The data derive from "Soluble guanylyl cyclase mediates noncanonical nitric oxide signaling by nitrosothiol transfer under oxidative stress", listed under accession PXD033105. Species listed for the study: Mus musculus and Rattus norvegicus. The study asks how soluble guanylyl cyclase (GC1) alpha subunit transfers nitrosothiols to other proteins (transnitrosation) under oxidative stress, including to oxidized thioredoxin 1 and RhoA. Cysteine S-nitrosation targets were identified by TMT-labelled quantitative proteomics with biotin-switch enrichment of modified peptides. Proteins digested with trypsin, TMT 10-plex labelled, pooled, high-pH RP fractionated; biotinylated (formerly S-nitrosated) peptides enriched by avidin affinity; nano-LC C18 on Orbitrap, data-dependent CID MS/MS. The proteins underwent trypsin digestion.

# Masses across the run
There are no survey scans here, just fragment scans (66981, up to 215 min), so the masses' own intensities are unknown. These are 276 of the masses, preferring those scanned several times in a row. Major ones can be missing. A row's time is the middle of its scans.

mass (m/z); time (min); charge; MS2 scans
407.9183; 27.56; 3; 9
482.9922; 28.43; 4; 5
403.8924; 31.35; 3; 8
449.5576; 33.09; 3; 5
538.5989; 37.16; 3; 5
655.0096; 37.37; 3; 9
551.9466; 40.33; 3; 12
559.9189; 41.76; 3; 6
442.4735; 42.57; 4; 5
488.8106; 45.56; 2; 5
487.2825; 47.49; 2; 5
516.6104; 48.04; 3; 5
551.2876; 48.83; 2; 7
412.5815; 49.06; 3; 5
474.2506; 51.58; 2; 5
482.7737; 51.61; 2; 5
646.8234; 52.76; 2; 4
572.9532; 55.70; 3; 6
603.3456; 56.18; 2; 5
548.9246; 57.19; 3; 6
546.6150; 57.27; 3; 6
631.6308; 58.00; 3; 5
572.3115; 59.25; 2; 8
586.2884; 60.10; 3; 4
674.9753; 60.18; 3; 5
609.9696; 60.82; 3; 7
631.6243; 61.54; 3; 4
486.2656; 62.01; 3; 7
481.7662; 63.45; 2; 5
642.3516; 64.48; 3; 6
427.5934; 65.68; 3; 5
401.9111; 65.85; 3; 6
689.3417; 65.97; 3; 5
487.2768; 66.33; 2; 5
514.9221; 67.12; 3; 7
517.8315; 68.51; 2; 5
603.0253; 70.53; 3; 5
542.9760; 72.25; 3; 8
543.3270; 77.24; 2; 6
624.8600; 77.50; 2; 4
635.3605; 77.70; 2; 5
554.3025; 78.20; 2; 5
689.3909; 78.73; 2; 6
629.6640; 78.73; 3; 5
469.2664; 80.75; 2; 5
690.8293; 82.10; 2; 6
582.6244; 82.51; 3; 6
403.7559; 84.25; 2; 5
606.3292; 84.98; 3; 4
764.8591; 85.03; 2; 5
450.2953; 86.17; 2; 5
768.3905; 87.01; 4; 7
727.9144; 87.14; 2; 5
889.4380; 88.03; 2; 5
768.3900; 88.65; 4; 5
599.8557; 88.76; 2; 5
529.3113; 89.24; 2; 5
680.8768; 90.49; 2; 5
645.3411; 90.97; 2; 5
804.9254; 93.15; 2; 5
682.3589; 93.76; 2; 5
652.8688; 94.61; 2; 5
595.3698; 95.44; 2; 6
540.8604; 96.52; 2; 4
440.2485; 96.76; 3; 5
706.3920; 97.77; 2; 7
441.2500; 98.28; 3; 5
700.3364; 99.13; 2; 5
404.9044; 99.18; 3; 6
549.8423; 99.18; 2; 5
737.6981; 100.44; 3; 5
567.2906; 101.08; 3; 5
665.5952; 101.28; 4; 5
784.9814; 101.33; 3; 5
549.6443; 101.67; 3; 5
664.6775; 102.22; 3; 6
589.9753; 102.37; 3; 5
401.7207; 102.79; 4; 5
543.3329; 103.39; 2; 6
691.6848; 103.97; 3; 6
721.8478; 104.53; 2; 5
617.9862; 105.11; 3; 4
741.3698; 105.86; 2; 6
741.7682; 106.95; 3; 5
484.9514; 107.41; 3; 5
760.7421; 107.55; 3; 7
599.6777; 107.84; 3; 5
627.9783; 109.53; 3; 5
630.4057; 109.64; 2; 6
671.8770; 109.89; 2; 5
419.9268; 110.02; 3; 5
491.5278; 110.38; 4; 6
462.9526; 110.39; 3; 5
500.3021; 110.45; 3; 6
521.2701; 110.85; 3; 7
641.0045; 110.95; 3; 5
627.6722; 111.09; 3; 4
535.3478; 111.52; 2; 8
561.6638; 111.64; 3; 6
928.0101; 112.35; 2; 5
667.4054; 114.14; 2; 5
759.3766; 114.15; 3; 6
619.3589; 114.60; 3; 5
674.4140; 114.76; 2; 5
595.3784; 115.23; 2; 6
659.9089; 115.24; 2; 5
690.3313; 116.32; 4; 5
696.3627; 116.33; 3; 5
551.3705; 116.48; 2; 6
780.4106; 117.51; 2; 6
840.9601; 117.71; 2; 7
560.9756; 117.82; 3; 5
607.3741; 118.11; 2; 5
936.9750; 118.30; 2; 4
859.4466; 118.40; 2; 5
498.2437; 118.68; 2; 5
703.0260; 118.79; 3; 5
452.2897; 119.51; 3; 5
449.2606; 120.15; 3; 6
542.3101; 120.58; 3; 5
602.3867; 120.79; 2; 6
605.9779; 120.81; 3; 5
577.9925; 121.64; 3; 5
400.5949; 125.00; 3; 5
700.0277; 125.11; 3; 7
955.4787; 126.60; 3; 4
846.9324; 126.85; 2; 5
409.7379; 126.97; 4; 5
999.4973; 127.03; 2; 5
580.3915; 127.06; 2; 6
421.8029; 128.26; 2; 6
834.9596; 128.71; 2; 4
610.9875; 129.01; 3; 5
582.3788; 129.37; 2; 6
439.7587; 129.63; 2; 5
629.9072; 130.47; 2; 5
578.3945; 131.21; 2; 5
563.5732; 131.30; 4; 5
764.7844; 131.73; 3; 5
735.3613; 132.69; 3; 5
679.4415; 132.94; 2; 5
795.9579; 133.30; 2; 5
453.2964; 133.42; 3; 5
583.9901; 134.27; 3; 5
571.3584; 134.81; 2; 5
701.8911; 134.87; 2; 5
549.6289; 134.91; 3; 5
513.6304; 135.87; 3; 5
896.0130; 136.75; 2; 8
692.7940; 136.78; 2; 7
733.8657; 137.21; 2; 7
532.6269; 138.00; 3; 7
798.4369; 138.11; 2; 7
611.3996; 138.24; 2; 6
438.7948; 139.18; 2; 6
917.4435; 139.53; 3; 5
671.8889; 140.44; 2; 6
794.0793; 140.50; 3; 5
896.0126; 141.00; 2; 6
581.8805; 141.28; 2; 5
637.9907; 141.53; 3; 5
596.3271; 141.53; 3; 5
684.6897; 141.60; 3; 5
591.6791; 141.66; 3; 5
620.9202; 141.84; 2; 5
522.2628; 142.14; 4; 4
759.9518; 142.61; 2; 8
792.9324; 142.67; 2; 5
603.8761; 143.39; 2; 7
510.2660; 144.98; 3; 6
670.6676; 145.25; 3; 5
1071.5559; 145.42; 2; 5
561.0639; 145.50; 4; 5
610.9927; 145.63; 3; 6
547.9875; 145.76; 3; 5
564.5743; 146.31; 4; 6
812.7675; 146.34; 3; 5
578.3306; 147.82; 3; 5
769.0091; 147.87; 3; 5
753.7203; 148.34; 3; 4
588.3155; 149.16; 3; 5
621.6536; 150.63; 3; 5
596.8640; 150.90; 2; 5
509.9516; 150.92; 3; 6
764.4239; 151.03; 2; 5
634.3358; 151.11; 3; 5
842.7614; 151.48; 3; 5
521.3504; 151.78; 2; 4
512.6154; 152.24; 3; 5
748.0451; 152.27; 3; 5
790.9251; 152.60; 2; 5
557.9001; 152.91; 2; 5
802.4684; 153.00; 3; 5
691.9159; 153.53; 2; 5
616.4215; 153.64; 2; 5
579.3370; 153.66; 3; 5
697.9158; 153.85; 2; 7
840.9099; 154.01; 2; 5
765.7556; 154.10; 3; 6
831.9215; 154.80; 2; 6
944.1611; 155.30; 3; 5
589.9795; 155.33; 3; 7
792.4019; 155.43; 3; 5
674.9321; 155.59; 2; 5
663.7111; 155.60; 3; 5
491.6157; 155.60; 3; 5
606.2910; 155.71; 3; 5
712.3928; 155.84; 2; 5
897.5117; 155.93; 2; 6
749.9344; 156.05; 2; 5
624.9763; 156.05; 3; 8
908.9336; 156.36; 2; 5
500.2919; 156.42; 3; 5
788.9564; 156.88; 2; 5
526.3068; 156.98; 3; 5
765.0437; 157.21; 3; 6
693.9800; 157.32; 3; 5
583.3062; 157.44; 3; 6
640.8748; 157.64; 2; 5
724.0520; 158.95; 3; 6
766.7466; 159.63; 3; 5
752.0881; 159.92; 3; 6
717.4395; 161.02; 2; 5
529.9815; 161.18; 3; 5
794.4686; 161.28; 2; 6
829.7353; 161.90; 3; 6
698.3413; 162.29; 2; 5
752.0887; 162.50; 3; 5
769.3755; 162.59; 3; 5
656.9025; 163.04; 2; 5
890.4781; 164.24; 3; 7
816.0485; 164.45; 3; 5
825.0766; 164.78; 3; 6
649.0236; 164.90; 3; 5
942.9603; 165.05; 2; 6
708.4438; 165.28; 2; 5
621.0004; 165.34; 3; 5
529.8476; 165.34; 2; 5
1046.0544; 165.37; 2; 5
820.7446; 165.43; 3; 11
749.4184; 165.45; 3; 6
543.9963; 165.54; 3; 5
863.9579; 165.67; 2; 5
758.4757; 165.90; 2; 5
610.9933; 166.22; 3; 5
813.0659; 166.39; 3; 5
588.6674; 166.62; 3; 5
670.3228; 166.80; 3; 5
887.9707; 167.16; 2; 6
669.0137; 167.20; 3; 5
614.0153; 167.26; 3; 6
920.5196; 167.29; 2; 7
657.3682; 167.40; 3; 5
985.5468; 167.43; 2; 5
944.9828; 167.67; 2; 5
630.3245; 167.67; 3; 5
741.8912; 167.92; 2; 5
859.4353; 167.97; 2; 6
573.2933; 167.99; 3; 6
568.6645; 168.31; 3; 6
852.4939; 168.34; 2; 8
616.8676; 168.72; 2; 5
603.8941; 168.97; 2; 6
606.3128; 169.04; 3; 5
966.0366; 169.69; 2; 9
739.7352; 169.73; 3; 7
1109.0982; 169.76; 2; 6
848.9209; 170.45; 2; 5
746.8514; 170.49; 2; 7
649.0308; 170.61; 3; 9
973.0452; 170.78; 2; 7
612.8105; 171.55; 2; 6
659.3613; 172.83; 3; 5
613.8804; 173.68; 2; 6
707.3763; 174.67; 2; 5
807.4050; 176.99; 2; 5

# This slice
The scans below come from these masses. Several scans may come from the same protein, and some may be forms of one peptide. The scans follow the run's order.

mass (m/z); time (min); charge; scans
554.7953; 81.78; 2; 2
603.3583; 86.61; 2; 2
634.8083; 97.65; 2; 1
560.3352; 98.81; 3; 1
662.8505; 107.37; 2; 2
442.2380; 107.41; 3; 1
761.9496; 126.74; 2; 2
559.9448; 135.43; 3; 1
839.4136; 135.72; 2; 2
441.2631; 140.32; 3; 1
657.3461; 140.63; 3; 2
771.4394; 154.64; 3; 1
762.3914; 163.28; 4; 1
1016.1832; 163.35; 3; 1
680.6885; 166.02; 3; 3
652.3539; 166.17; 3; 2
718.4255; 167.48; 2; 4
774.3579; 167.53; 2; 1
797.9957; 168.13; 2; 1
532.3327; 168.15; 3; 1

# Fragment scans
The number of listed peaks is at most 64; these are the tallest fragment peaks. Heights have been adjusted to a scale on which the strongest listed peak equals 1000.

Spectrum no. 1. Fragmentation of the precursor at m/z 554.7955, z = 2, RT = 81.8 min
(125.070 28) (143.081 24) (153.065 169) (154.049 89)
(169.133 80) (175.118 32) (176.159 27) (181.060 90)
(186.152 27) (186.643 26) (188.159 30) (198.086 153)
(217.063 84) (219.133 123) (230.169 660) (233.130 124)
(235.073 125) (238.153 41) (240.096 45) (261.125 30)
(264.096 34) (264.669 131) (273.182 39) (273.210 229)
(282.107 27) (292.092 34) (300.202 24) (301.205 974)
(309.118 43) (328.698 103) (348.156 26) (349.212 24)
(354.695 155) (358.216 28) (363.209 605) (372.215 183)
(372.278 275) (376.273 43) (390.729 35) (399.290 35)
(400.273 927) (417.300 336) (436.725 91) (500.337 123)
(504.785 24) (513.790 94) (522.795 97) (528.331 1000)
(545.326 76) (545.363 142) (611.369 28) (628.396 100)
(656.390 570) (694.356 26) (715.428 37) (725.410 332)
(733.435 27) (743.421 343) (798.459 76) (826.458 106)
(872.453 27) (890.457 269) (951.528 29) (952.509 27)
Top candidate: [+229.1629]-AVQQSM[+15.9949]LS, probability 0.99
From: Tax1-binding protein 3 (Tax1bp3, Q4QQV1, Rattus norvegicus)
Assignments:
| m/z | ion |
|---|---|
| 219.133 | y2 |
| 301.205 | b1 |
| 400.273 | b2 |
| 528.331 | b3 |
| 656.390 | b4 |
| 743.421 | b5 |
| 890.457 | b6 |
| 348.156 | y3-H2O |
| 725.410 | b5-H2O |
| 826.458 | b6-CH4SO |
| 872.453 | b6-H2O |
| 273.210 | a1 |
| 372.278 | a2 |
| 500.337 | a3 |
| 628.396 | a4 |
| 715.428 | a5 |
| 522.795 | precursor-CH4SO^2 |
| 217.063 | internal-SM[+15.9949]-H2O |
| 233.130 | internal-M[+15.9949]L-CO |
| 235.073 | internal-SM[+15.9949] |
| 261.125 | internal-M[+15.9949]L |
| 230.169 | intact tag |

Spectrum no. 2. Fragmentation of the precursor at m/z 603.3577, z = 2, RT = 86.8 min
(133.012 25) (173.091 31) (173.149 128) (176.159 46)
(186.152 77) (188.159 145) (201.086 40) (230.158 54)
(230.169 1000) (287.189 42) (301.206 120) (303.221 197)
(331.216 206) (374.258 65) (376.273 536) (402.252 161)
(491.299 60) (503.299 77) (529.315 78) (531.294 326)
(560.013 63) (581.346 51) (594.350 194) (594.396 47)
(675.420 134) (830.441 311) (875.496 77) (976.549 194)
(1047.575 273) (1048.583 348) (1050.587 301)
Top candidate: [+229.1629]-TAEALDK[+229.1629], probability 0.65
From: Long-chain-fatty-acid--CoA ligase 1 (Acsl1, P18163, Rattus norvegicus), if the peptide is right
Assignments:
| m/z | ion |
|---|---|
| 376.273 | y1 |
| 491.299 | y2 |
| 675.420 | y4 |
| 875.496 | y6 |
| 331.216 | b1 |
| 402.252 | b2 |
| 531.294 | b3 |
| 830.441 | b6 |
| 303.221 | a1 |
| 374.258 | a2 |
| 503.299 | a3 |
| 594.350 | precursor-H2O^2 |
| 173.091 | internal-AE-CO |
| 201.086 | internal-AE |
| 230.169 | intact tag |

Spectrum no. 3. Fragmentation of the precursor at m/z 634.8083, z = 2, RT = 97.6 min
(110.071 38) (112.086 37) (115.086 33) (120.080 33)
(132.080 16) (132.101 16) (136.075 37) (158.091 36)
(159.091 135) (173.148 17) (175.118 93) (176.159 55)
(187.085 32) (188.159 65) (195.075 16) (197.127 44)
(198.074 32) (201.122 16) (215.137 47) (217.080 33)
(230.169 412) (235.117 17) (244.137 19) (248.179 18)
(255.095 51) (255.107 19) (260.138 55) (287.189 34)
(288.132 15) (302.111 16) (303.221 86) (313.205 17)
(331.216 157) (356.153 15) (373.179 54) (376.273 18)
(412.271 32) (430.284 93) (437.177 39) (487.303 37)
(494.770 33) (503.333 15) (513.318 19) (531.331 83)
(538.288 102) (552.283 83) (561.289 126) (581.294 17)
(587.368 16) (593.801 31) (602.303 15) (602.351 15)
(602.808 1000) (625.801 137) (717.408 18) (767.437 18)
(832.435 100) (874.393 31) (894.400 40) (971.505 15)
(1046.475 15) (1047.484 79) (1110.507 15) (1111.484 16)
Top candidate: [+229.1629]-TVTWDRDM[+15.9949], probability 0.99
From: Beta-2-microglobulin (B2m, P07151, Rattus norvegicus)
Assignments:
| m/z | ion |
|---|---|
| 437.177 | y3 |
| 331.216 | b1 |
| 430.284 | b2 |
| 531.331 | b3 |
| 717.408 | b4 |
| 832.435 | b5 |
| 494.770 | b6^2 |
| 552.283 | b7^2 |
| 217.080 | y2-CH4SO |
| 373.179 | y3-CH4SO |
| 874.393 | y7-CH4SO |
| 412.271 | b2-H2O |
| 513.318 | b3-H2O |
| 971.505 | b6-NH3 |
| 303.221 | a1 |
| 503.333 | a3 |
| 602.808 | precursor-CH4SO^2 |
| 625.801 | precursor-H2O^2 |
| 112.086 | imm(R-NH3) |
| 159.091 | imm(W) |
| 230.169 | intact tag |

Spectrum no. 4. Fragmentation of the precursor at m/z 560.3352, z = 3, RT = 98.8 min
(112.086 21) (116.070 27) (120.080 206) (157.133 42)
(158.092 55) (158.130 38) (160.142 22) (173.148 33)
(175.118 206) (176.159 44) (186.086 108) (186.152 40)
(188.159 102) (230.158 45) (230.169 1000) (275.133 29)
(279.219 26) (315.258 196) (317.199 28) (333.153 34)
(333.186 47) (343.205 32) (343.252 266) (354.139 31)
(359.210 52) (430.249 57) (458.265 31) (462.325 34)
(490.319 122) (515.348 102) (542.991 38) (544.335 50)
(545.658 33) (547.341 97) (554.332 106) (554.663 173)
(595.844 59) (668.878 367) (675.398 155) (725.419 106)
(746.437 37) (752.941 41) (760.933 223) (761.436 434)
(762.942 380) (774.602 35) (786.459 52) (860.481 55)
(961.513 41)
Top candidate: [+229.1629]-IFGQANTSVK[+229.1629]R, probability 0.99
From: Long-chain-fatty-acid--CoA ligase 1 (Acsl1, P18163, Rattus norvegicus)
Assignments:
| m/z | ion |
|---|---|
| 175.118 | y1 |
| 668.878 | y10^2 |
| 343.252 | b1 |
| 490.319 | b2 |
| 547.341 | b3 |
| 675.398 | b4 |
| 746.437 | b5 |
| 860.481 | b6 |
| 961.513 | b7 |
| 752.941 | b10^2 |
| 158.092 | y1-NH3 |
| 515.348 | y2-NH3 |
| 315.258 | a1 |
| 462.325 | a2 |
| 554.332 | precursor-H2O^3 |
| 554.663 | precursor-NH3^3 |
| 186.086 | internal-GQ |
| 333.153 | internal-FGQ |
| 112.086 | imm(R-NH3) |
| 120.080 | imm(F) |
| 230.169 | intact tag |

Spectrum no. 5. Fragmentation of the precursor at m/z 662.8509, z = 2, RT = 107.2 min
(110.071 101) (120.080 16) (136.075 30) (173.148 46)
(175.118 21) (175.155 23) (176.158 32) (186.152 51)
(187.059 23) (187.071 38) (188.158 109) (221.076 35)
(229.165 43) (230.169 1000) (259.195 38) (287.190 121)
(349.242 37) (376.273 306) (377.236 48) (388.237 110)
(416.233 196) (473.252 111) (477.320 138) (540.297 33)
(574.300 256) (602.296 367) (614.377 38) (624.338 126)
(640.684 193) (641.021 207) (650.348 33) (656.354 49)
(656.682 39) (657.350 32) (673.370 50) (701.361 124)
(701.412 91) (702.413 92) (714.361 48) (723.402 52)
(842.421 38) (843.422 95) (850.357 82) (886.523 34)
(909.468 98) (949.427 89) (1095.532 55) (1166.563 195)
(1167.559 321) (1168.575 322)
Top candidate: [+229.1629]-GEGEVC[+45.9877]VK[+229.1629], probability 0.99
From: Long-chain-fatty-acid--CoA ligase 1 (Acsl1, P18163, Rattus norvegicus)
Assignments:
| m/z | ion |
|---|---|
| 376.273 | y1 |
| 624.338 | y3 |
| 723.402 | y4 |
| 909.468 | y6 |
| 287.190 | b1 |
| 416.233 | b2 |
| 473.252 | b3 |
| 602.296 | b4 |
| 701.361 | b5 |
| 850.357 | b6 |
| 949.427 | b7 |
| 259.195 | a1 |
| 388.237 | a2 |
| 574.300 | a4 |
| 673.370 | a5 |
| 230.169 | intact tag |
Probably mixed in: [+229.1629]-FYSSQVNNISHTK[+229.1629], 3+, precursor 661.69. Ions: y2 477.320, b2 540.297, y3 614.377, y4 701.412, b4 714.361, b5 842.421

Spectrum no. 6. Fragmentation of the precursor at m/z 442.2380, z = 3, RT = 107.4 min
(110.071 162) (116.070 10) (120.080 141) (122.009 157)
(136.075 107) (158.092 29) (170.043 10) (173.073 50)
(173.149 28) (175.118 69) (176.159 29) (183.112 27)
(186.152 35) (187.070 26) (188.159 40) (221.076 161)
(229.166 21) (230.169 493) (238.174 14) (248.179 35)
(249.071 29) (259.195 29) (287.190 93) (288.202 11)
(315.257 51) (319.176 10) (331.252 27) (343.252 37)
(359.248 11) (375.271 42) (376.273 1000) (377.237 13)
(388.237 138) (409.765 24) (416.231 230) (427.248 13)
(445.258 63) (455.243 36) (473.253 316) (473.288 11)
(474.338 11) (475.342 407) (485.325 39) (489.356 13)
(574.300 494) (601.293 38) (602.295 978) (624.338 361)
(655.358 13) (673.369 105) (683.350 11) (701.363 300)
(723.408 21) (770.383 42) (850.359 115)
Same neutral mass as scan 5, in a different charge state and at about the same time. The peaks in common include scan 5's b2, b3, b4, b5, b6, y1, y3 and y4.
Top candidate: [+229.1629]-GEGEVC[+45.9877]VK[+229.1629], probability 0.99
From: Long-chain-fatty-acid--CoA ligase 1 (Acsl1, P18163, Rattus norvegicus)
Assignments:
| m/z | ion |
|---|---|
| 376.273 | y1 |
| 475.342 | y2 |
| 238.174 | y2^2 |
| 624.338 | y3 |
| 723.408 | y4 |
| 455.243 | y6^2 |
| 287.190 | b1 |
| 416.231 | b2 |
| 473.253 | b3 |
| 602.295 | b4 |
| 701.363 | b5 |
| 850.359 | b6 |
| 359.248 | y1-NH3 |
| 683.350 | b5-H2O |
| 259.195 | a1 |
| 388.237 | a2 |
| 445.258 | a3 |
| 574.300 | a4 |
| 673.369 | a5 |
| 187.070 | internal-EG |
| 221.076 | internal-VC[+45.9877]-CO |
| 249.071 | internal-VC[+45.9877] |
| 230.169 | intact tag |

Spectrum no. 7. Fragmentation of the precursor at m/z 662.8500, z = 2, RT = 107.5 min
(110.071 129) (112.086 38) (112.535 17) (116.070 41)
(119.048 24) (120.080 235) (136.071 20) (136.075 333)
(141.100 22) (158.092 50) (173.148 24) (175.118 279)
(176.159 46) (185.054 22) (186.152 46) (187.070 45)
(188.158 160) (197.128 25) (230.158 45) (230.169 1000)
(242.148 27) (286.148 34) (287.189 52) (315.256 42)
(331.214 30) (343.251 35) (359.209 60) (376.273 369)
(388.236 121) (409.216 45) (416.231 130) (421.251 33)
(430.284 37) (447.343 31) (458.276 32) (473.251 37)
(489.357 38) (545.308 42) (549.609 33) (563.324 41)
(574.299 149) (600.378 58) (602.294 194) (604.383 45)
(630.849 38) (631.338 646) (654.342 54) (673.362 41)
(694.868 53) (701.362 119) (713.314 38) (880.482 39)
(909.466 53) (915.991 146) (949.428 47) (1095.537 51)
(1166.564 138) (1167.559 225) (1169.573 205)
Same precursor as scan 5 and at about the same time. Recurring here: scan 5's b1, b2, b3, b4, b5, b7, y1 and y6.
Top candidate: [+229.1629]-GEGEVC[+45.9877]VK[+229.1629], probability 0.98
From: Long-chain-fatty-acid--CoA ligase 1 (Acsl1, P18163, Rattus norvegicus)
Assignments:
| m/z | ion |
|---|---|
| 376.273 | y1 |
| 909.466 | y6 |
| 287.189 | b1 |
| 416.231 | b2 |
| 473.251 | b3 |
| 602.294 | b4 |
| 701.362 | b5 |
| 949.428 | b7 |
| 388.236 | a2 |
| 574.299 | a4 |
| 673.362 | a5 |
| 654.342 | precursor-NH3^2 |
| 230.169 | intact tag |

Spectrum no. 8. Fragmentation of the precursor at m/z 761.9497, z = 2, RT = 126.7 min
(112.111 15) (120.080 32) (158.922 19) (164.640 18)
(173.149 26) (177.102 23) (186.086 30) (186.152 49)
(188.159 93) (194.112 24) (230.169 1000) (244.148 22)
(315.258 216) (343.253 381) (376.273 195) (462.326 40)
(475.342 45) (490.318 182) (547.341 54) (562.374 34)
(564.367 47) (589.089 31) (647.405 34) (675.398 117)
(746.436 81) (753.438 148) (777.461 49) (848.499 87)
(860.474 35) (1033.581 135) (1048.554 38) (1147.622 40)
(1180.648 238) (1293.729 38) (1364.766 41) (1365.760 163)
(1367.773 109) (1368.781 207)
Relative to scan 4, the neutral mass is about 156.10 Da lighter. The peaks in common include that scan's b1, b2, b3, b4, b5 and b6.
Top candidate: [+229.1629]-IFGQANTSVK[+229.1629], probability 0.99
From: Long-chain-fatty-acid--CoA ligase 1 (Acsl1, P18163, Rattus norvegicus)
Assignments:
| m/z | ion |
|---|---|
| 376.273 | y1 |
| 475.342 | y2 |
| 562.374 | y3 |
| 777.461 | y5 |
| 848.499 | y6 |
| 1033.581 | y8 |
| 1180.648 | y9 |
| 343.253 | b1 |
| 490.318 | b2 |
| 547.341 | b3 |
| 675.398 | b4 |
| 746.436 | b5 |
| 860.474 | b6 |
| 1048.554 | b8 |
| 1147.622 | b9 |
| 315.258 | a1 |
| 462.326 | a2 |
| 647.405 | a4 |
| 753.438 | precursor-NH3^2 |
| 186.086 | internal-GQ |
| 120.080 | imm(F) |
| 230.169 | intact tag |

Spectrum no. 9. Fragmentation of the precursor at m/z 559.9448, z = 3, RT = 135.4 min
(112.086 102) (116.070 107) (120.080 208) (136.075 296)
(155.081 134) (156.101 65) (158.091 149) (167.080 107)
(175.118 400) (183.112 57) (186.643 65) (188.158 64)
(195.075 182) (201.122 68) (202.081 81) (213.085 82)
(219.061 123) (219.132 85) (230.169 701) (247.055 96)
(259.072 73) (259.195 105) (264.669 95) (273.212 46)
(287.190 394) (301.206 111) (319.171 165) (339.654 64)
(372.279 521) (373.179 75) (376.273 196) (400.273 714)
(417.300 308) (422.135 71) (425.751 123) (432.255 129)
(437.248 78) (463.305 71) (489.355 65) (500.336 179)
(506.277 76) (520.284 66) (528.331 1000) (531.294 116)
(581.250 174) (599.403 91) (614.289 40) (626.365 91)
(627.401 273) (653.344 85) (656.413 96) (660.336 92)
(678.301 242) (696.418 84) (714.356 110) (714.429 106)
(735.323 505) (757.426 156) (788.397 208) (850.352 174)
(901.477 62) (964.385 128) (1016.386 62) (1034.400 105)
Top candidate: [+229.1629]-GIQVSNDGPC[+45.9877]LGSR, probability 0.99
From: Long-chain-fatty-acid--CoA ligase 1 (Acsl1, P18163, Rattus norvegicus)
Assignments:
| m/z | ion |
|---|---|
| 175.118 | y1 |
| 319.171 | y3 |
| 432.255 | y4 |
| 581.250 | y5 |
| 678.301 | y6 |
| 339.654 | y6^2 |
| 735.323 | y7 |
| 850.352 | y8 |
| 964.385 | y9 |
| 287.190 | b1 |
| 400.273 | b2 |
| 528.331 | b3 |
| 627.401 | b4 |
| 714.429 | b5 |
| 158.091 | y1-NH3 |
| 1034.400 | y10-NH3 |
| 696.418 | b5-H2O |
| 259.195 | a1 |
| 372.279 | a2 |
| 500.336 | a3 |
| 599.403 | a4 |
| 155.081 | internal-GP |
| 202.081 | internal-SN |
| 219.061 | internal-PC[+45.9877]-CO |
| 247.055 | internal-PC[+45.9877] |
| 112.086 | imm(R-NH3) |
| 230.169 | intact tag |

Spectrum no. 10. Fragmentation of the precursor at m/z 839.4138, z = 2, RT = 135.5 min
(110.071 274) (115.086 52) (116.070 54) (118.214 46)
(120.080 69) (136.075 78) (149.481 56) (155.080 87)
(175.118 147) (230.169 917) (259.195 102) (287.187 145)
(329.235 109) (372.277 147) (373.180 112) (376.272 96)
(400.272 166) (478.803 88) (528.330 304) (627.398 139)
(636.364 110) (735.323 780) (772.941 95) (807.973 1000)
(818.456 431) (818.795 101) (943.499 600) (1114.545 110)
Same neutral mass as scan 9, in a different charge state and at about the same time. Shared peaks include that scan's b1, b2, b3, b4, y1 and y7.
Top candidate: [+229.1629]-GIQVSNDGPC[+45.9877]LGSR, probability 0.90
From: Long-chain-fatty-acid--CoA ligase 1 (Acsl1, P18163, Rattus norvegicus)
Assignments:
| m/z | ion |
|---|---|
| 175.118 | y1 |
| 735.323 | y7 |
| 287.187 | b1 |
| 400.272 | b2 |
| 528.330 | b3 |
| 627.398 | b4 |
| 943.499 | b7 |
| 259.195 | a1 |
| 372.277 | a2 |
| 230.169 | intact tag |

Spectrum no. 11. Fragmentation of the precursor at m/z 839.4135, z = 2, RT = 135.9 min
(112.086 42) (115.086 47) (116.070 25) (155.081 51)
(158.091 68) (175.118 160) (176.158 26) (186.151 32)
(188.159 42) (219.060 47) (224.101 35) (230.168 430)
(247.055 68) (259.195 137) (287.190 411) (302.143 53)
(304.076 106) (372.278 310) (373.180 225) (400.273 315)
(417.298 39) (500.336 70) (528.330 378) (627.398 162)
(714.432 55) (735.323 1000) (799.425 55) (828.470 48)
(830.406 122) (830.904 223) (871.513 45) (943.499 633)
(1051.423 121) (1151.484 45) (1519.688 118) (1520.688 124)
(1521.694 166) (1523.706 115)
The same neutral mass as scan 9, in a different charge state and at about the same time. Shared peaks include that scan's b1, b2, b3, b4, b5, y1 and y7.
Top candidate: [+229.1629]-GIQVSNDGPC[+45.9877]LGSR, probability 0.99
From: Long-chain-fatty-acid--CoA ligase 1 (Acsl1, P18163, Rattus norvegicus)
Assignments:
| m/z | ion |
|---|---|
| 175.118 | y1 |
| 735.323 | y7 |
| 1051.423 | y10 |
| 287.190 | b1 |
| 400.273 | b2 |
| 528.330 | b3 |
| 627.398 | b4 |
| 714.432 | b5 |
| 828.470 | b6 |
| 943.499 | b7 |
| 158.091 | y1-NH3 |
| 302.143 | y3-NH3 |
| 259.195 | a1 |
| 372.278 | a2 |
| 500.336 | a3 |
| 830.406 | precursor-H2O^2 |
| 830.904 | precursor-NH3^2 |
| 155.081 | internal-GP |
| 219.060 | internal-PC[+45.9877]-CO |
| 247.055 | internal-PC[+45.9877] |
| 304.076 | internal-GPC[+45.9877] |
| 112.086 | imm(R-NH3) |
| 230.168 | intact tag |

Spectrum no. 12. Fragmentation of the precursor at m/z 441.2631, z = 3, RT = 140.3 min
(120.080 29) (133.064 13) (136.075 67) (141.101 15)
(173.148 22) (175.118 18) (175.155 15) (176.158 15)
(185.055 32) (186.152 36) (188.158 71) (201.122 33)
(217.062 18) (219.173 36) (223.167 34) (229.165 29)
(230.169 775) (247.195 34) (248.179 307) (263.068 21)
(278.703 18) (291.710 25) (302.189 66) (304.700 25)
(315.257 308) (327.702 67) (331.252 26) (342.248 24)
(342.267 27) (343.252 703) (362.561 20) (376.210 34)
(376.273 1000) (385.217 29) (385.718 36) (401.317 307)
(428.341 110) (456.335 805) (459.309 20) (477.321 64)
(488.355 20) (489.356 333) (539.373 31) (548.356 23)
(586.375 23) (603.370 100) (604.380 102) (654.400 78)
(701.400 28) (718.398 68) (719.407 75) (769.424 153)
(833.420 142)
Top candidate: [+229.1629]-LLM[+15.9949]DDLK[+229.1629], probability 0.99
From: Long-chain-fatty-acid--CoA ligase 1 (Acsl1, P18163, Rattus norvegicus)
Assignments:
| m/z | ion |
|---|---|
| 376.273 | y1 |
| 489.356 | y2 |
| 604.380 | y3 |
| 719.407 | y4 |
| 343.252 | b1 |
| 456.335 | b2 |
| 603.370 | b3 |
| 718.398 | b4 |
| 833.420 | b5 |
| 586.375 | y3-H2O |
| 701.400 | y4-H2O |
| 539.373 | b3-CH4SO |
| 654.400 | b4-CH4SO |
| 769.424 | b5-CH4SO |
| 315.257 | a1 |
| 428.341 | a2 |
| 263.068 | internal-M[+15.9949]D |
| 230.169 | intact tag |

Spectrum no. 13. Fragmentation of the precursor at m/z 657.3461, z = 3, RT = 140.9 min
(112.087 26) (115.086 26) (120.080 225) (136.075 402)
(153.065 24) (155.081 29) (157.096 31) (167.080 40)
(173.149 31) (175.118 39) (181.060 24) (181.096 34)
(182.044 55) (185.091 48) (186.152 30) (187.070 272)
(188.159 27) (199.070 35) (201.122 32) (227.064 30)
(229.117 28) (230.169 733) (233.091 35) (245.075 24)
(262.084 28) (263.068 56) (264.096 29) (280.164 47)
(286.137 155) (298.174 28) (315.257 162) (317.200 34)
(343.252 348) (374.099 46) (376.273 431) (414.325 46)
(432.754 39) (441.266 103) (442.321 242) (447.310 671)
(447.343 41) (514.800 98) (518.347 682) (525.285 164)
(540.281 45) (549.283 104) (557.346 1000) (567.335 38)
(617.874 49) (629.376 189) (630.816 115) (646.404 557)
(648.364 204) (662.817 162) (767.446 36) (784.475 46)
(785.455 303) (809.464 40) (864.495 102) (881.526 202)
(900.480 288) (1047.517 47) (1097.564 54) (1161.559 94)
Top candidate: [+229.1629]-LVDVEDM[+15.9949]NYQAAK[+229.1629], probability 0.99
From: Long-chain-fatty-acid--CoA ligase 1 (Acsl1, P18163, Rattus norvegicus)
Assignments:
| m/z | ion |
|---|---|
| 376.273 | y1 |
| 447.310 | y2 |
| 518.347 | y3 |
| 646.404 | y4 |
| 809.464 | y5 |
| 343.252 | b1 |
| 442.321 | b2 |
| 557.346 | b3 |
| 785.455 | b5 |
| 900.480 | b6 |
| 1047.517 | b7 |
| 1161.559 | b8 |
| 629.376 | y4-NH3 |
| 767.446 | b5-H2O |
| 1097.564 | b8-CH4SO |
| 315.257 | a1 |
| 414.325 | a2 |
| 201.122 | internal-VE-CO |
| 227.064 | internal-ED-H2O |
| 229.117 | internal-VE |
| 245.075 | internal-ED |
| 262.084 | internal-M[+15.9949]N |
| 263.068 | internal-DM[+15.9949] |
| 136.075 | imm(Y) |
| 230.169 | intact tag |

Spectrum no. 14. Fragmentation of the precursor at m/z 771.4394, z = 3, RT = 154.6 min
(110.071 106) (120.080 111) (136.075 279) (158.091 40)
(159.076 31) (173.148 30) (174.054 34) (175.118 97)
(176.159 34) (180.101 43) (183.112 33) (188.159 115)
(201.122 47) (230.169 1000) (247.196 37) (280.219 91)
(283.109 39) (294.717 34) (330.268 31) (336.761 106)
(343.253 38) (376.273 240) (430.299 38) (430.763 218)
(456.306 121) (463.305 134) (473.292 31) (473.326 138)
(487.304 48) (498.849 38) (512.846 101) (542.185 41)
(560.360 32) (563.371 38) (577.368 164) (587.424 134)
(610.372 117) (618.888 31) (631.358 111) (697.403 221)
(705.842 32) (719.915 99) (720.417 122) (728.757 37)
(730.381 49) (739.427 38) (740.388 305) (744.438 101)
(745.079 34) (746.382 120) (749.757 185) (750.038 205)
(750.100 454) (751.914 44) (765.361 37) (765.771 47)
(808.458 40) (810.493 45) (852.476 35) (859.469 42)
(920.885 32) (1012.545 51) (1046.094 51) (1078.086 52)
Top candidate: [+229.1629]-K[+229.1629]IPNIEM[+15.9949]SDLSFSK[+229.1629], probability 0.99
From: Beta-2-microglobulin (B2m, P07151, Rattus norvegicus)
Assignments:
| m/z | ion |
|---|---|
| 376.273 | y1 |
| 463.305 | y2 |
| 610.372 | y3 |
| 697.403 | y4 |
| 810.493 | y5 |
| 1012.545 | y7 |
| 587.424 | b1 |
| 456.306 | b4^2 |
| 512.846 | b5^2 |
| 577.368 | b6^2 |
| 751.914 | b9^2 |
| 808.458 | b10^2 |
| 750.100 | precursor-CH4SO^3 |
| 120.080 | imm(F) |
| 230.169 | intact tag |

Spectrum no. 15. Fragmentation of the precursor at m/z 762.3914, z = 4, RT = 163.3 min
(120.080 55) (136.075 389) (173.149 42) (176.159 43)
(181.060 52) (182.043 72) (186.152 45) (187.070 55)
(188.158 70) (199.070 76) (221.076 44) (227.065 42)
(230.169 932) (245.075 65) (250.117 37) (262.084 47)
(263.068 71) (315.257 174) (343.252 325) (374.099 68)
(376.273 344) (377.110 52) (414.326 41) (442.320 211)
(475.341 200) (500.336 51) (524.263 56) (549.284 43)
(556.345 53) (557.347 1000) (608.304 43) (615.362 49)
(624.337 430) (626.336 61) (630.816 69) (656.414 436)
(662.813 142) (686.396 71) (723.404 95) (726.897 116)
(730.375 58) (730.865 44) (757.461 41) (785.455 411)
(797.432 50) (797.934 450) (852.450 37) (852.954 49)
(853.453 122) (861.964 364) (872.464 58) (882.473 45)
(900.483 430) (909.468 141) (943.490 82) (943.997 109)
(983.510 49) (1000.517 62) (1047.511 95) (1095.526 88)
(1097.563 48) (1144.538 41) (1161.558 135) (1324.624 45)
Compared with scan 13, the neutral mass is about 1076.52 Da heavier. The peaks in common include scan 13's b1, b2, b3, b5, b6, b7, b8 and y1.
Top candidate: [+229.1629]-LVDVEDM[+15.9949]NYQAAK[+229.1629]GEGEVC[+45.9877]VK[+229.1629], probability 0.99
From: Long-chain-fatty-acid--CoA ligase 1 (Acsl1, P18163, Rattus norvegicus)
Assignments:
| m/z | ion |
|---|---|
| 376.273 | y1 |
| 475.341 | y2 |
| 624.337 | y3 |
| 723.404 | y4 |
| 852.450 | y5 |
| 909.468 | y6 |
| 1095.526 | y8 |
| 726.897 | y9^2 |
| 797.934 | y11^2 |
| 861.964 | y12^2 |
| 943.490 | y13^2 |
| 1000.517 | y14^2 |
| 343.252 | b1 |
| 442.320 | b2 |
| 557.347 | b3 |
| 656.414 | b4 |
| 785.455 | b5 |
| 900.483 | b6 |
| 1047.511 | b7 |
| 1161.558 | b8 |
| 1324.624 | b9 |
| 852.954 | y12-H2O^2 |
| 853.453 | y12-NH3^2 |
| 882.473 | b6-H2O |
| 1097.563 | b8-CH4SO |
| 1144.538 | b8-NH3 |
| 315.257 | a1 |
| 414.326 | a2 |
| 757.461 | a5 |
| 187.070 | internal-GE |
| 227.065 | internal-ED-H2O |
| 245.075 | internal-ED |
| 262.084 | internal-M[+15.9949]N |
| 263.068 | internal-DM[+15.9949] |
| 377.110 | internal-DM[+15.9949]N |
| 500.336 | internal-AAK[+229.1629] |
| 615.362 | internal-AK[+229.1629]GE |
| 136.075 | imm(Y) |
| 230.169 | intact tag |
| 943.997 | y13^2 isotope |

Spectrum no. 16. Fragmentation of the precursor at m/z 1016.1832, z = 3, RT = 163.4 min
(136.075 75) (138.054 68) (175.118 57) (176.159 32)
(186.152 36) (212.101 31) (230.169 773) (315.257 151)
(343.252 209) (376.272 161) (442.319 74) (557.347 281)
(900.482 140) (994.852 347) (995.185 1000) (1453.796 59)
Same neutral mass as scan 15, at another charge and at about the same time. The peaks in common include that scan's b1, b2, b3, b6 and y1.
Top candidate: [+229.1629]-LVDVEDM[+15.9949]NYQAAK[+229.1629]GEGEVC[+45.9877]VK[+229.1629], probability 0.90
From: Long-chain-fatty-acid--CoA ligase 1 (Acsl1, P18163, Rattus norvegicus)
Assignments:
| m/z | ion |
|---|---|
| 376.272 | y1 |
| 343.252 | b1 |
| 442.319 | b2 |
| 557.347 | b3 |
| 900.482 | b6 |
| 315.257 | a1 |
| 994.852 | precursor-CH4SO^3 |
| 136.075 | imm(Y) |
| 230.169 | intact tag |
| 995.185 | precursor-CH4SO^3 isotope |

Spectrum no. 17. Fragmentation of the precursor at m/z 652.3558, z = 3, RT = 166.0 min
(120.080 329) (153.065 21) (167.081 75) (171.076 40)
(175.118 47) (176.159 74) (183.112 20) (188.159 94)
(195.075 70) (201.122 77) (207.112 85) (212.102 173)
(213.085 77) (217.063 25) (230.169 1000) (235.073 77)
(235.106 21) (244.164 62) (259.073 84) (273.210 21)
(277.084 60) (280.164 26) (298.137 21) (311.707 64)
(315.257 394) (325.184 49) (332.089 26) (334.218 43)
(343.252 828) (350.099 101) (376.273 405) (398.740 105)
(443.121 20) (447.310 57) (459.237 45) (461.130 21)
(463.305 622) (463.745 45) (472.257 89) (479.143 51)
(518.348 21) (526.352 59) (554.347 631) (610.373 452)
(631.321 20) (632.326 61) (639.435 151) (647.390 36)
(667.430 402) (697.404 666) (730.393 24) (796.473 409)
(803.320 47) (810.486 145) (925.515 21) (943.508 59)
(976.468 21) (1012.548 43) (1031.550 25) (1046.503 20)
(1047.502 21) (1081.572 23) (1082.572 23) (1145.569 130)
Relative to scan 14, this peptide measures about 357.25 Da lighter. Recurring here: scan 14's y1, y2, y3, y4, y5 and y7.
Top candidate: [+229.1629]-IPNIEM[+15.9949]SDLSFSK[+229.1629], probability 0.99
From: Beta-2-microglobulin (B2m, P07151, Rattus norvegicus)
Assignments:
| m/z | ion |
|---|---|
| 376.273 | y1 |
| 463.305 | y2 |
| 610.373 | y3 |
| 697.404 | y4 |
| 810.486 | y5 |
| 925.515 | y6 |
| 1012.548 | y7 |
| 343.252 | b1 |
| 554.347 | b3 |
| 667.430 | b4 |
| 796.473 | b5 |
| 943.508 | b6 |
| 1145.569 | b8 |
| 1081.572 | b8-CH4SO |
| 315.257 | a1 |
| 526.352 | a3 |
| 639.435 | a4 |
| 183.112 | internal-LS-H2O |
| 201.122 | internal-LS |
| 207.112 | internal-SF-CO |
| 212.102 | internal-PN |
| 217.063 | internal-M[+15.9949]S-H2O |
| 235.073 | internal-M[+15.9949]S |
| 235.106 | internal-SF |
| 259.073 | internal-EM[+15.9949]-H2O |
| 277.084 | internal-EM[+15.9949] |
| 325.184 | internal-PNI |
| 332.089 | internal-M[+15.9949]SD-H2O |
| 350.099 | internal-M[+15.9949]SD |
| 479.143 | internal-EM[+15.9949]SD |
| 120.080 | imm(F) |
| 230.169 | intact tag |
| 1082.572 | b8-CH4SO isotope |

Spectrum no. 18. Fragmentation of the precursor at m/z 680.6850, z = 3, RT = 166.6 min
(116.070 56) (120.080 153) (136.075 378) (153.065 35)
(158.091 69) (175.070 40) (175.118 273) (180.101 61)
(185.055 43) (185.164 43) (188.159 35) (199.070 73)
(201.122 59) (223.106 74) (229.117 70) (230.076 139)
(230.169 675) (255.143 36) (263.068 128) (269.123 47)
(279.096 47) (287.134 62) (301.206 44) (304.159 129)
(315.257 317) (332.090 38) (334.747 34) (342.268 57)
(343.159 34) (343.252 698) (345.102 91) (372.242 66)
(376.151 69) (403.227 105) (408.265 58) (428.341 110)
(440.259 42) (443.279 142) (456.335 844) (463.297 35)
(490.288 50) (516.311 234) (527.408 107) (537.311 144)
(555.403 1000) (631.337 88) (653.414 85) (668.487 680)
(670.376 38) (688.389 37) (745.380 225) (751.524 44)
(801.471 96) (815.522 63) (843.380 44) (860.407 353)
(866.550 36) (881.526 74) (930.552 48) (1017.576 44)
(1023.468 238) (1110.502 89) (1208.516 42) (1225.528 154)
Top candidate: [+229.1629]-IIVIM[+15.9949]DSYDNDLVER, probability 0.99
From: Long-chain-fatty-acid--CoA ligase 1 (Acsl1, P18163, Rattus norvegicus)
Assignments:
| m/z | ion |
|---|---|
| 175.118 | y1 |
| 304.159 | y2 |
| 403.227 | y3 |
| 516.311 | y4 |
| 631.337 | y5 |
| 745.380 | y6 |
| 860.407 | y7 |
| 1023.468 | y8 |
| 1110.502 | y9 |
| 1225.528 | y10 |
| 343.252 | b1 |
| 456.335 | b2 |
| 555.403 | b3 |
| 668.487 | b4 |
| 815.522 | b5 |
| 930.552 | b6 |
| 1017.576 | b7 |
| 158.091 | y1-NH3 |
| 287.134 | y2-NH3 |
| 843.380 | y7-NH3 |
| 751.524 | b5-CH4SO |
| 866.550 | b6-CH4SO |
| 315.257 | a1 |
| 428.341 | a2 |
| 527.408 | a3 |
| 201.122 | internal-DL-CO |
| 229.117 | internal-DL |
| 230.076 | internal-DN |
| 263.068 | internal-M[+15.9949]D |
| 279.096 | internal-YD |
| 343.159 | internal-NDL |
| 345.102 | internal-DND |
| 376.151 | internal-IM[+15.9949]D |
| 136.075 | imm(Y) |
| 230.169 | intact tag |

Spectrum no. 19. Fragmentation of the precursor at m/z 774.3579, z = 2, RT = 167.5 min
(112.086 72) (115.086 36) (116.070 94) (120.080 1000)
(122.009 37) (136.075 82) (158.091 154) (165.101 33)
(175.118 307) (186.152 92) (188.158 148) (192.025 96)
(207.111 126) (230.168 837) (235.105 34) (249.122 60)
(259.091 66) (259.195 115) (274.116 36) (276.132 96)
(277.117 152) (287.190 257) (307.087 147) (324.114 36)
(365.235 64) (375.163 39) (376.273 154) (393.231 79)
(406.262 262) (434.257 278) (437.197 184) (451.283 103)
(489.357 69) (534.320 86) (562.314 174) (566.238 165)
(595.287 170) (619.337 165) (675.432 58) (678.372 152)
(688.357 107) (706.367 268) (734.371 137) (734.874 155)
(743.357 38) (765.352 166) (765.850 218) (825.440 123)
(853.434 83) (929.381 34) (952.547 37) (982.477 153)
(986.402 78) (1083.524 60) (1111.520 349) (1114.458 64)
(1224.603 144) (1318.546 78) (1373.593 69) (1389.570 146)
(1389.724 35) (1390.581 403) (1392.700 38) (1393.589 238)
Top candidate: [+229.1629]-GFQGSFEELC[+45.9877]R, probability 0.99
From: Long-chain-fatty-acid--CoA ligase 1 (Acsl1, P18163, Rattus norvegicus)
Assignments:
| m/z | ion |
|---|---|
| 175.118 | y1 |
| 324.114 | y2 |
| 437.197 | y3 |
| 566.238 | y4 |
| 929.381 | y7 |
| 986.402 | y8 |
| 1114.458 | y9 |
| 287.190 | b1 |
| 434.257 | b2 |
| 562.314 | b3 |
| 619.337 | b4 |
| 706.367 | b5 |
| 853.434 | b6 |
| 982.477 | b7 |
| 1111.520 | b8 |
| 1224.603 | b9 |
| 1373.593 | b10 |
| 158.091 | y1-NH3 |
| 307.087 | y2-NH3 |
| 688.357 | b5-H2O |
| 259.195 | a1 |
| 406.262 | a2 |
| 534.320 | a3 |
| 678.372 | a5 |
| 825.440 | a6 |
| 1083.524 | a8 |
| 765.352 | precursor-H2O^2 |
| 765.850 | precursor-NH3^2 |
| 207.111 | internal-SF-CO |
| 235.105 | internal-SF |
| 249.122 | internal-FE-CO |
| 259.091 | internal-EE |
| 276.132 | internal-FQ |
| 277.117 | internal-FE |
| 112.086 | imm(R-NH3) |
| 120.080 | imm(F) |
| 230.168 | intact tag |

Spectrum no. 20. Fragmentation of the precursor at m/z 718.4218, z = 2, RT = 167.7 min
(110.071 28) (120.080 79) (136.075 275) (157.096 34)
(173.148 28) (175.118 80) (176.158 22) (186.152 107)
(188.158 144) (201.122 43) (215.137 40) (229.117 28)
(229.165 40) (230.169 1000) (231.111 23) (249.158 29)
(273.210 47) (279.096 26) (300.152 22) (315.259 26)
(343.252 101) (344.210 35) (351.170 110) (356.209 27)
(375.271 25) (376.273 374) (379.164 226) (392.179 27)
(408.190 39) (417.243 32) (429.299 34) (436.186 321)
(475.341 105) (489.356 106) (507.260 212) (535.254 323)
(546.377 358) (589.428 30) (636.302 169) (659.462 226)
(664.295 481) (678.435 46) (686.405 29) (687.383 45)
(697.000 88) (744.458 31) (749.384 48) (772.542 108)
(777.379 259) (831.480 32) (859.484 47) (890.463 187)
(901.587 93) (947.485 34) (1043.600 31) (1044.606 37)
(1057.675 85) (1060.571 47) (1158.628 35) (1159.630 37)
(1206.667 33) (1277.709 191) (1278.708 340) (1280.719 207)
Top candidate: [+229.1629]-C[+45.9877]GVEIIGLK[+229.1629], probability 0.99
From: Long-chain-fatty-acid--CoA ligase 1 (Acsl1, P18163, Rattus norvegicus)
Assignments:
| m/z | ion |
|---|---|
| 376.273 | y1 |
| 489.356 | y2 |
| 546.377 | y3 |
| 659.462 | y4 |
| 772.542 | y5 |
| 901.587 | y6 |
| 1057.675 | y8 |
| 379.164 | b1 |
| 436.186 | b2 |
| 535.254 | b3 |
| 664.295 | b4 |
| 777.379 | b5 |
| 890.463 | b6 |
| 947.485 | b7 |
| 1060.571 | b8 |
| 351.170 | a1 |
| 408.190 | a2 |
| 507.260 | a3 |
| 636.302 | a4 |
| 749.384 | a5 |
| 157.096 | internal-GV |
| 201.122 | internal-VE-CO |
| 229.117 | internal-VE |
| 230.169 | intact tag |

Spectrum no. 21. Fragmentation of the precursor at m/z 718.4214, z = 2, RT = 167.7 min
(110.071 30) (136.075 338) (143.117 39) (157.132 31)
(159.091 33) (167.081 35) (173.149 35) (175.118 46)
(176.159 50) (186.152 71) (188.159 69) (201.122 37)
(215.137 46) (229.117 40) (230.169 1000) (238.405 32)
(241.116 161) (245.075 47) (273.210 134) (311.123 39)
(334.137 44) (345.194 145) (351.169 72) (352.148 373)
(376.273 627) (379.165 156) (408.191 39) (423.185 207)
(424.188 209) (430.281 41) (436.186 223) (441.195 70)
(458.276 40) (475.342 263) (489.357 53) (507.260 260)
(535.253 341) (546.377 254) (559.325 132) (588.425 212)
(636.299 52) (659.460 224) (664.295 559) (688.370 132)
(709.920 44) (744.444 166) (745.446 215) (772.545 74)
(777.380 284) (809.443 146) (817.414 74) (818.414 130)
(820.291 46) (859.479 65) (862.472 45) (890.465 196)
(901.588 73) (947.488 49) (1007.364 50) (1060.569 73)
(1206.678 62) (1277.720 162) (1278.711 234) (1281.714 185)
The same precursor as scan 20 and at about the same time. Recurring here: that scan's b7, b8, y1, y2, y3, y4, y5 and y6.
Top candidate: [+229.1629]-C[+45.9877]GVEIIGLK[+229.1629], probability 0.99
From: Long-chain-fatty-acid--CoA ligase 1 (Acsl1, P18163, Rattus norvegicus)
Assignments:
| m/z | ion |
|---|---|
| 376.273 | y1 |
| 489.357 | y2 |
| 546.377 | y3 |
| 659.460 | y4 |
| 772.545 | y5 |
| 901.588 | y6 |
| 379.165 | b1 |
| 436.186 | b2 |
| 535.253 | b3 |
| 664.295 | b4 |
| 777.380 | b5 |
| 890.465 | b6 |
| 947.488 | b7 |
| 1060.569 | b8 |
| 351.169 | a1 |
| 408.191 | a2 |
| 507.260 | a3 |
| 636.299 | a4 |
| 862.472 | a6 |
| 230.169 | intact tag |

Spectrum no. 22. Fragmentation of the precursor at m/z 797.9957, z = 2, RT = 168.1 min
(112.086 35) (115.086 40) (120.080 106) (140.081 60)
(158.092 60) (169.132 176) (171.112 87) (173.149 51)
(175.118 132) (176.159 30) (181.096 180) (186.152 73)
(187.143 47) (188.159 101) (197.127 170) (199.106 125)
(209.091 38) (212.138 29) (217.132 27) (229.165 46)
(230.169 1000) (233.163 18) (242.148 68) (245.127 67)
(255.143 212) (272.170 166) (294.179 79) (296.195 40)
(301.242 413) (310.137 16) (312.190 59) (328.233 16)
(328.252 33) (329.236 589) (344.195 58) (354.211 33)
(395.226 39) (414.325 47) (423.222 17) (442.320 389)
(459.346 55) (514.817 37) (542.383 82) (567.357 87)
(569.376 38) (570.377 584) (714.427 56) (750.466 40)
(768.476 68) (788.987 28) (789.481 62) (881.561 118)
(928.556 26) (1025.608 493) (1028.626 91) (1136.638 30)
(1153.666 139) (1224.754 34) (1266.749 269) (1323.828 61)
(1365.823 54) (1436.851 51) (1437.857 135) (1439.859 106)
Top candidate: [+229.1629]-VLQPTIFPVVPR, probability 0.99
From: Long-chain-fatty-acid--CoA ligase 1 (Acsl1, P18163, Rattus norvegicus)
Assignments:
| m/z | ion |
|---|---|
| 175.118 | y1 |
| 272.170 | y2 |
| 567.357 | y5 |
| 714.427 | y6 |
| 928.556 | y8 |
| 1025.608 | y9 |
| 1153.666 | y10 |
| 1266.749 | y11 |
| 329.236 | b1 |
| 442.320 | b2 |
| 570.377 | b3 |
| 768.476 | b5 |
| 881.561 | b6 |
| 1028.626 | b7 |
| 1224.754 | b9 |
| 158.092 | y1-NH3 |
| 255.143 | y2-NH3 |
| 354.211 | y3-NH3 |
| 1136.638 | y10-NH3 |
| 750.466 | b5-H2O |
| 301.242 | a1 |
| 414.325 | a2 |
| 542.383 | a3 |
| 788.987 | precursor-H2O^2 |
| 789.481 | precursor-NH3^2 |
| 169.132 | internal-PV-CO |
| 171.112 | internal-PT-CO |
| 181.096 | internal-PT-H2O |
| 197.127 | internal-PV |
| 199.106 | internal-PT |
| 217.132 | internal-FP-CO |
| 242.148 | internal-LQ |
| 245.127 | internal-FP |
| 294.179 | internal-PTI-H2O |
| 296.195 | internal-PVV |
| 312.190 | internal-PTI |
| 344.195 | internal-FPV |
| 112.086 | imm(R-NH3) |
| 120.080 | imm(F) |
| 230.169 | intact tag |

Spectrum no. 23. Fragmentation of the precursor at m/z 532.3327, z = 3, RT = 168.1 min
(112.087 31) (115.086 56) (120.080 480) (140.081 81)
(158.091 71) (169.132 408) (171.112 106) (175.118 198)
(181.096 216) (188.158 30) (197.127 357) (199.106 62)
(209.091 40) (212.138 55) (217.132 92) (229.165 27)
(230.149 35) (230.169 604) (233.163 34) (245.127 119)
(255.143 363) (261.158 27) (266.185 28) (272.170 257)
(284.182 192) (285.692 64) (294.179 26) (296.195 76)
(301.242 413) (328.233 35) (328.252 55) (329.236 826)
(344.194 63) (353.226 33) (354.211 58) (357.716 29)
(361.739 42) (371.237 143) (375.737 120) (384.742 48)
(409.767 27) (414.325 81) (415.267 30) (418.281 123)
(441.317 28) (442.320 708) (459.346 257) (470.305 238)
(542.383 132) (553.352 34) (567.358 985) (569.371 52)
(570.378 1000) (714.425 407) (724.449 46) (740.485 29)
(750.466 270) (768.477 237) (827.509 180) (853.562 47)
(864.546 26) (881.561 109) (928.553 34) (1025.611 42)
Same neutral mass as scan 22, in a different charge state and at about the same time. Recurring here: that scan's b5, b6, y1, y2, y5, y6, y8 and y9.
Top candidate: [+229.1629]-VLQPTIFPVVPR, probability 0.99
From: Long-chain-fatty-acid--CoA ligase 1 (Acsl1, P18163, Rattus norvegicus)
Assignments:
| m/z | ion |
|---|---|
| 175.118 | y1 |
| 272.170 | y2 |
| 371.237 | y3 |
| 470.305 | y4 |
| 567.358 | y5 |
| 284.182 | y5^2 |
| 714.425 | y6 |
| 357.716 | y6^2 |
| 827.509 | y7 |
| 928.553 | y8 |
| 1025.611 | y9 |
| 329.236 | b1 |
| 442.320 | b2 |
| 570.378 | b3 |
| 768.477 | b5 |
| 881.561 | b6 |
| 158.091 | y1-NH3 |
| 255.143 | y2-NH3 |
| 353.226 | y3-H2O |
| 354.211 | y3-NH3 |
| 553.352 | b3-NH3 |
| 750.466 | b5-H2O |
| 301.242 | a1 |
| 414.325 | a2 |
| 542.383 | a3 |
| 740.485 | a5 |
| 853.562 | a6 |
| 169.132 | internal-PV-CO |
| 171.112 | internal-PT-CO |
| 181.096 | internal-PT-H2O |
| 197.127 | internal-PV |
| 199.106 | internal-PT |
| 217.132 | internal-FP-CO |
| 233.163 | internal-IF-CO |
| 245.127 | internal-FP |
| 261.158 | internal-IF |
| 296.195 | internal-PVV |
| 344.194 | internal-FPV |
| 112.087 | imm(R-NH3) |
| 120.080 | imm(F) |
| 230.169 | intact tag |

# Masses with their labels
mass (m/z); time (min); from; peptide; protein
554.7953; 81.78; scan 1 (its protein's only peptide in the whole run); [+229.1629]-AVQQSM[+15.9949]LS; Tax1bp3 (rests on one peptide)
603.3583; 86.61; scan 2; [+229.1629]-TAEALDK[+229.1629] (uncertain); Acsl1, if the peptide is right
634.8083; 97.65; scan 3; [+229.1629]-TVTWDRDM[+15.9949]; B2m
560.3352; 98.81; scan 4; [+229.1629]-IFGQANTSVK[+229.1629]R; Acsl1
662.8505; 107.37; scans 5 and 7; [+229.1629]-GEGEVC[+45.9877]VK[+229.1629]; Acsl1
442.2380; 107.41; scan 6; [+229.1629]-GEGEVC[+45.9877]VK[+229.1629]; Acsl1
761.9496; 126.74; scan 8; [+229.1629]-IFGQANTSVK[+229.1629]; Acsl1
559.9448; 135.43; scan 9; [+229.1629]-GIQVSNDGPC[+45.9877]LGSR; Acsl1
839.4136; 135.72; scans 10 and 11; [+229.1629]-GIQVSNDGPC[+45.9877]LGSR; Acsl1
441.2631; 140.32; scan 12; [+229.1629]-LLM[+15.9949]DDLK[+229.1629]; Acsl1
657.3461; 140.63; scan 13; [+229.1629]-LVDVEDM[+15.9949]NYQAAK[+229.1629]; Acsl1
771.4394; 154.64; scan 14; [+229.1629]-K[+229.1629]IPNIEM[+15.9949]SDLSFSK[+229.1629]; B2m
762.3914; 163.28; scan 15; [+229.1629]-LVDVEDM[+15.9949]NYQAAK[+229.1629]GEGEVC[+45.9877]VK[+229.1629]; Acsl1
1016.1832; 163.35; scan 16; [+229.1629]-LVDVEDM[+15.9949]NYQAAK[+229.1629]GEGEVC[+45.9877]VK[+229.1629]; Acsl1
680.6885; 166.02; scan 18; [+229.1629]-IIVIM[+15.9949]DSYDNDLVER; Acsl1
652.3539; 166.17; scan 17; [+229.1629]-IPNIEM[+15.9949]SDLSFSK[+229.1629]; B2m
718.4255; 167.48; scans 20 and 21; [+229.1629]-C[+45.9877]GVEIIGLK[+229.1629]; Acsl1
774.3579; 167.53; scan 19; [+229.1629]-GFQGSFEELC[+45.9877]R; Acsl1
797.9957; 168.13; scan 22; [+229.1629]-VLQPTIFPVVPR; Acsl1
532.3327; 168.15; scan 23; [+229.1629]-VLQPTIFPVVPR; Acsl1

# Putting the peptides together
- Scans 3, 14 and 17: 3 peptides of Beta-2-microglobulin (B2m, P07151, Rattus norvegicus). These scans cover residues 65-78 and 112-119 of its 119 residues.
- Scans 4, 5, 6, 7, 8, 9, 10, 11, 12, 13, 15, 16, 18, 19, 20, 21, 22 and 23: 11 peptides of Long-chain-fatty-acid--CoA ligase 1 (Acsl1, P18163, Rattus norvegicus). These scans cover residues 100-113, 224-238, 242-250, 351-369, 378-388, 492-512 and 617-627 of its 699 residues. Scan 2 may belong here too.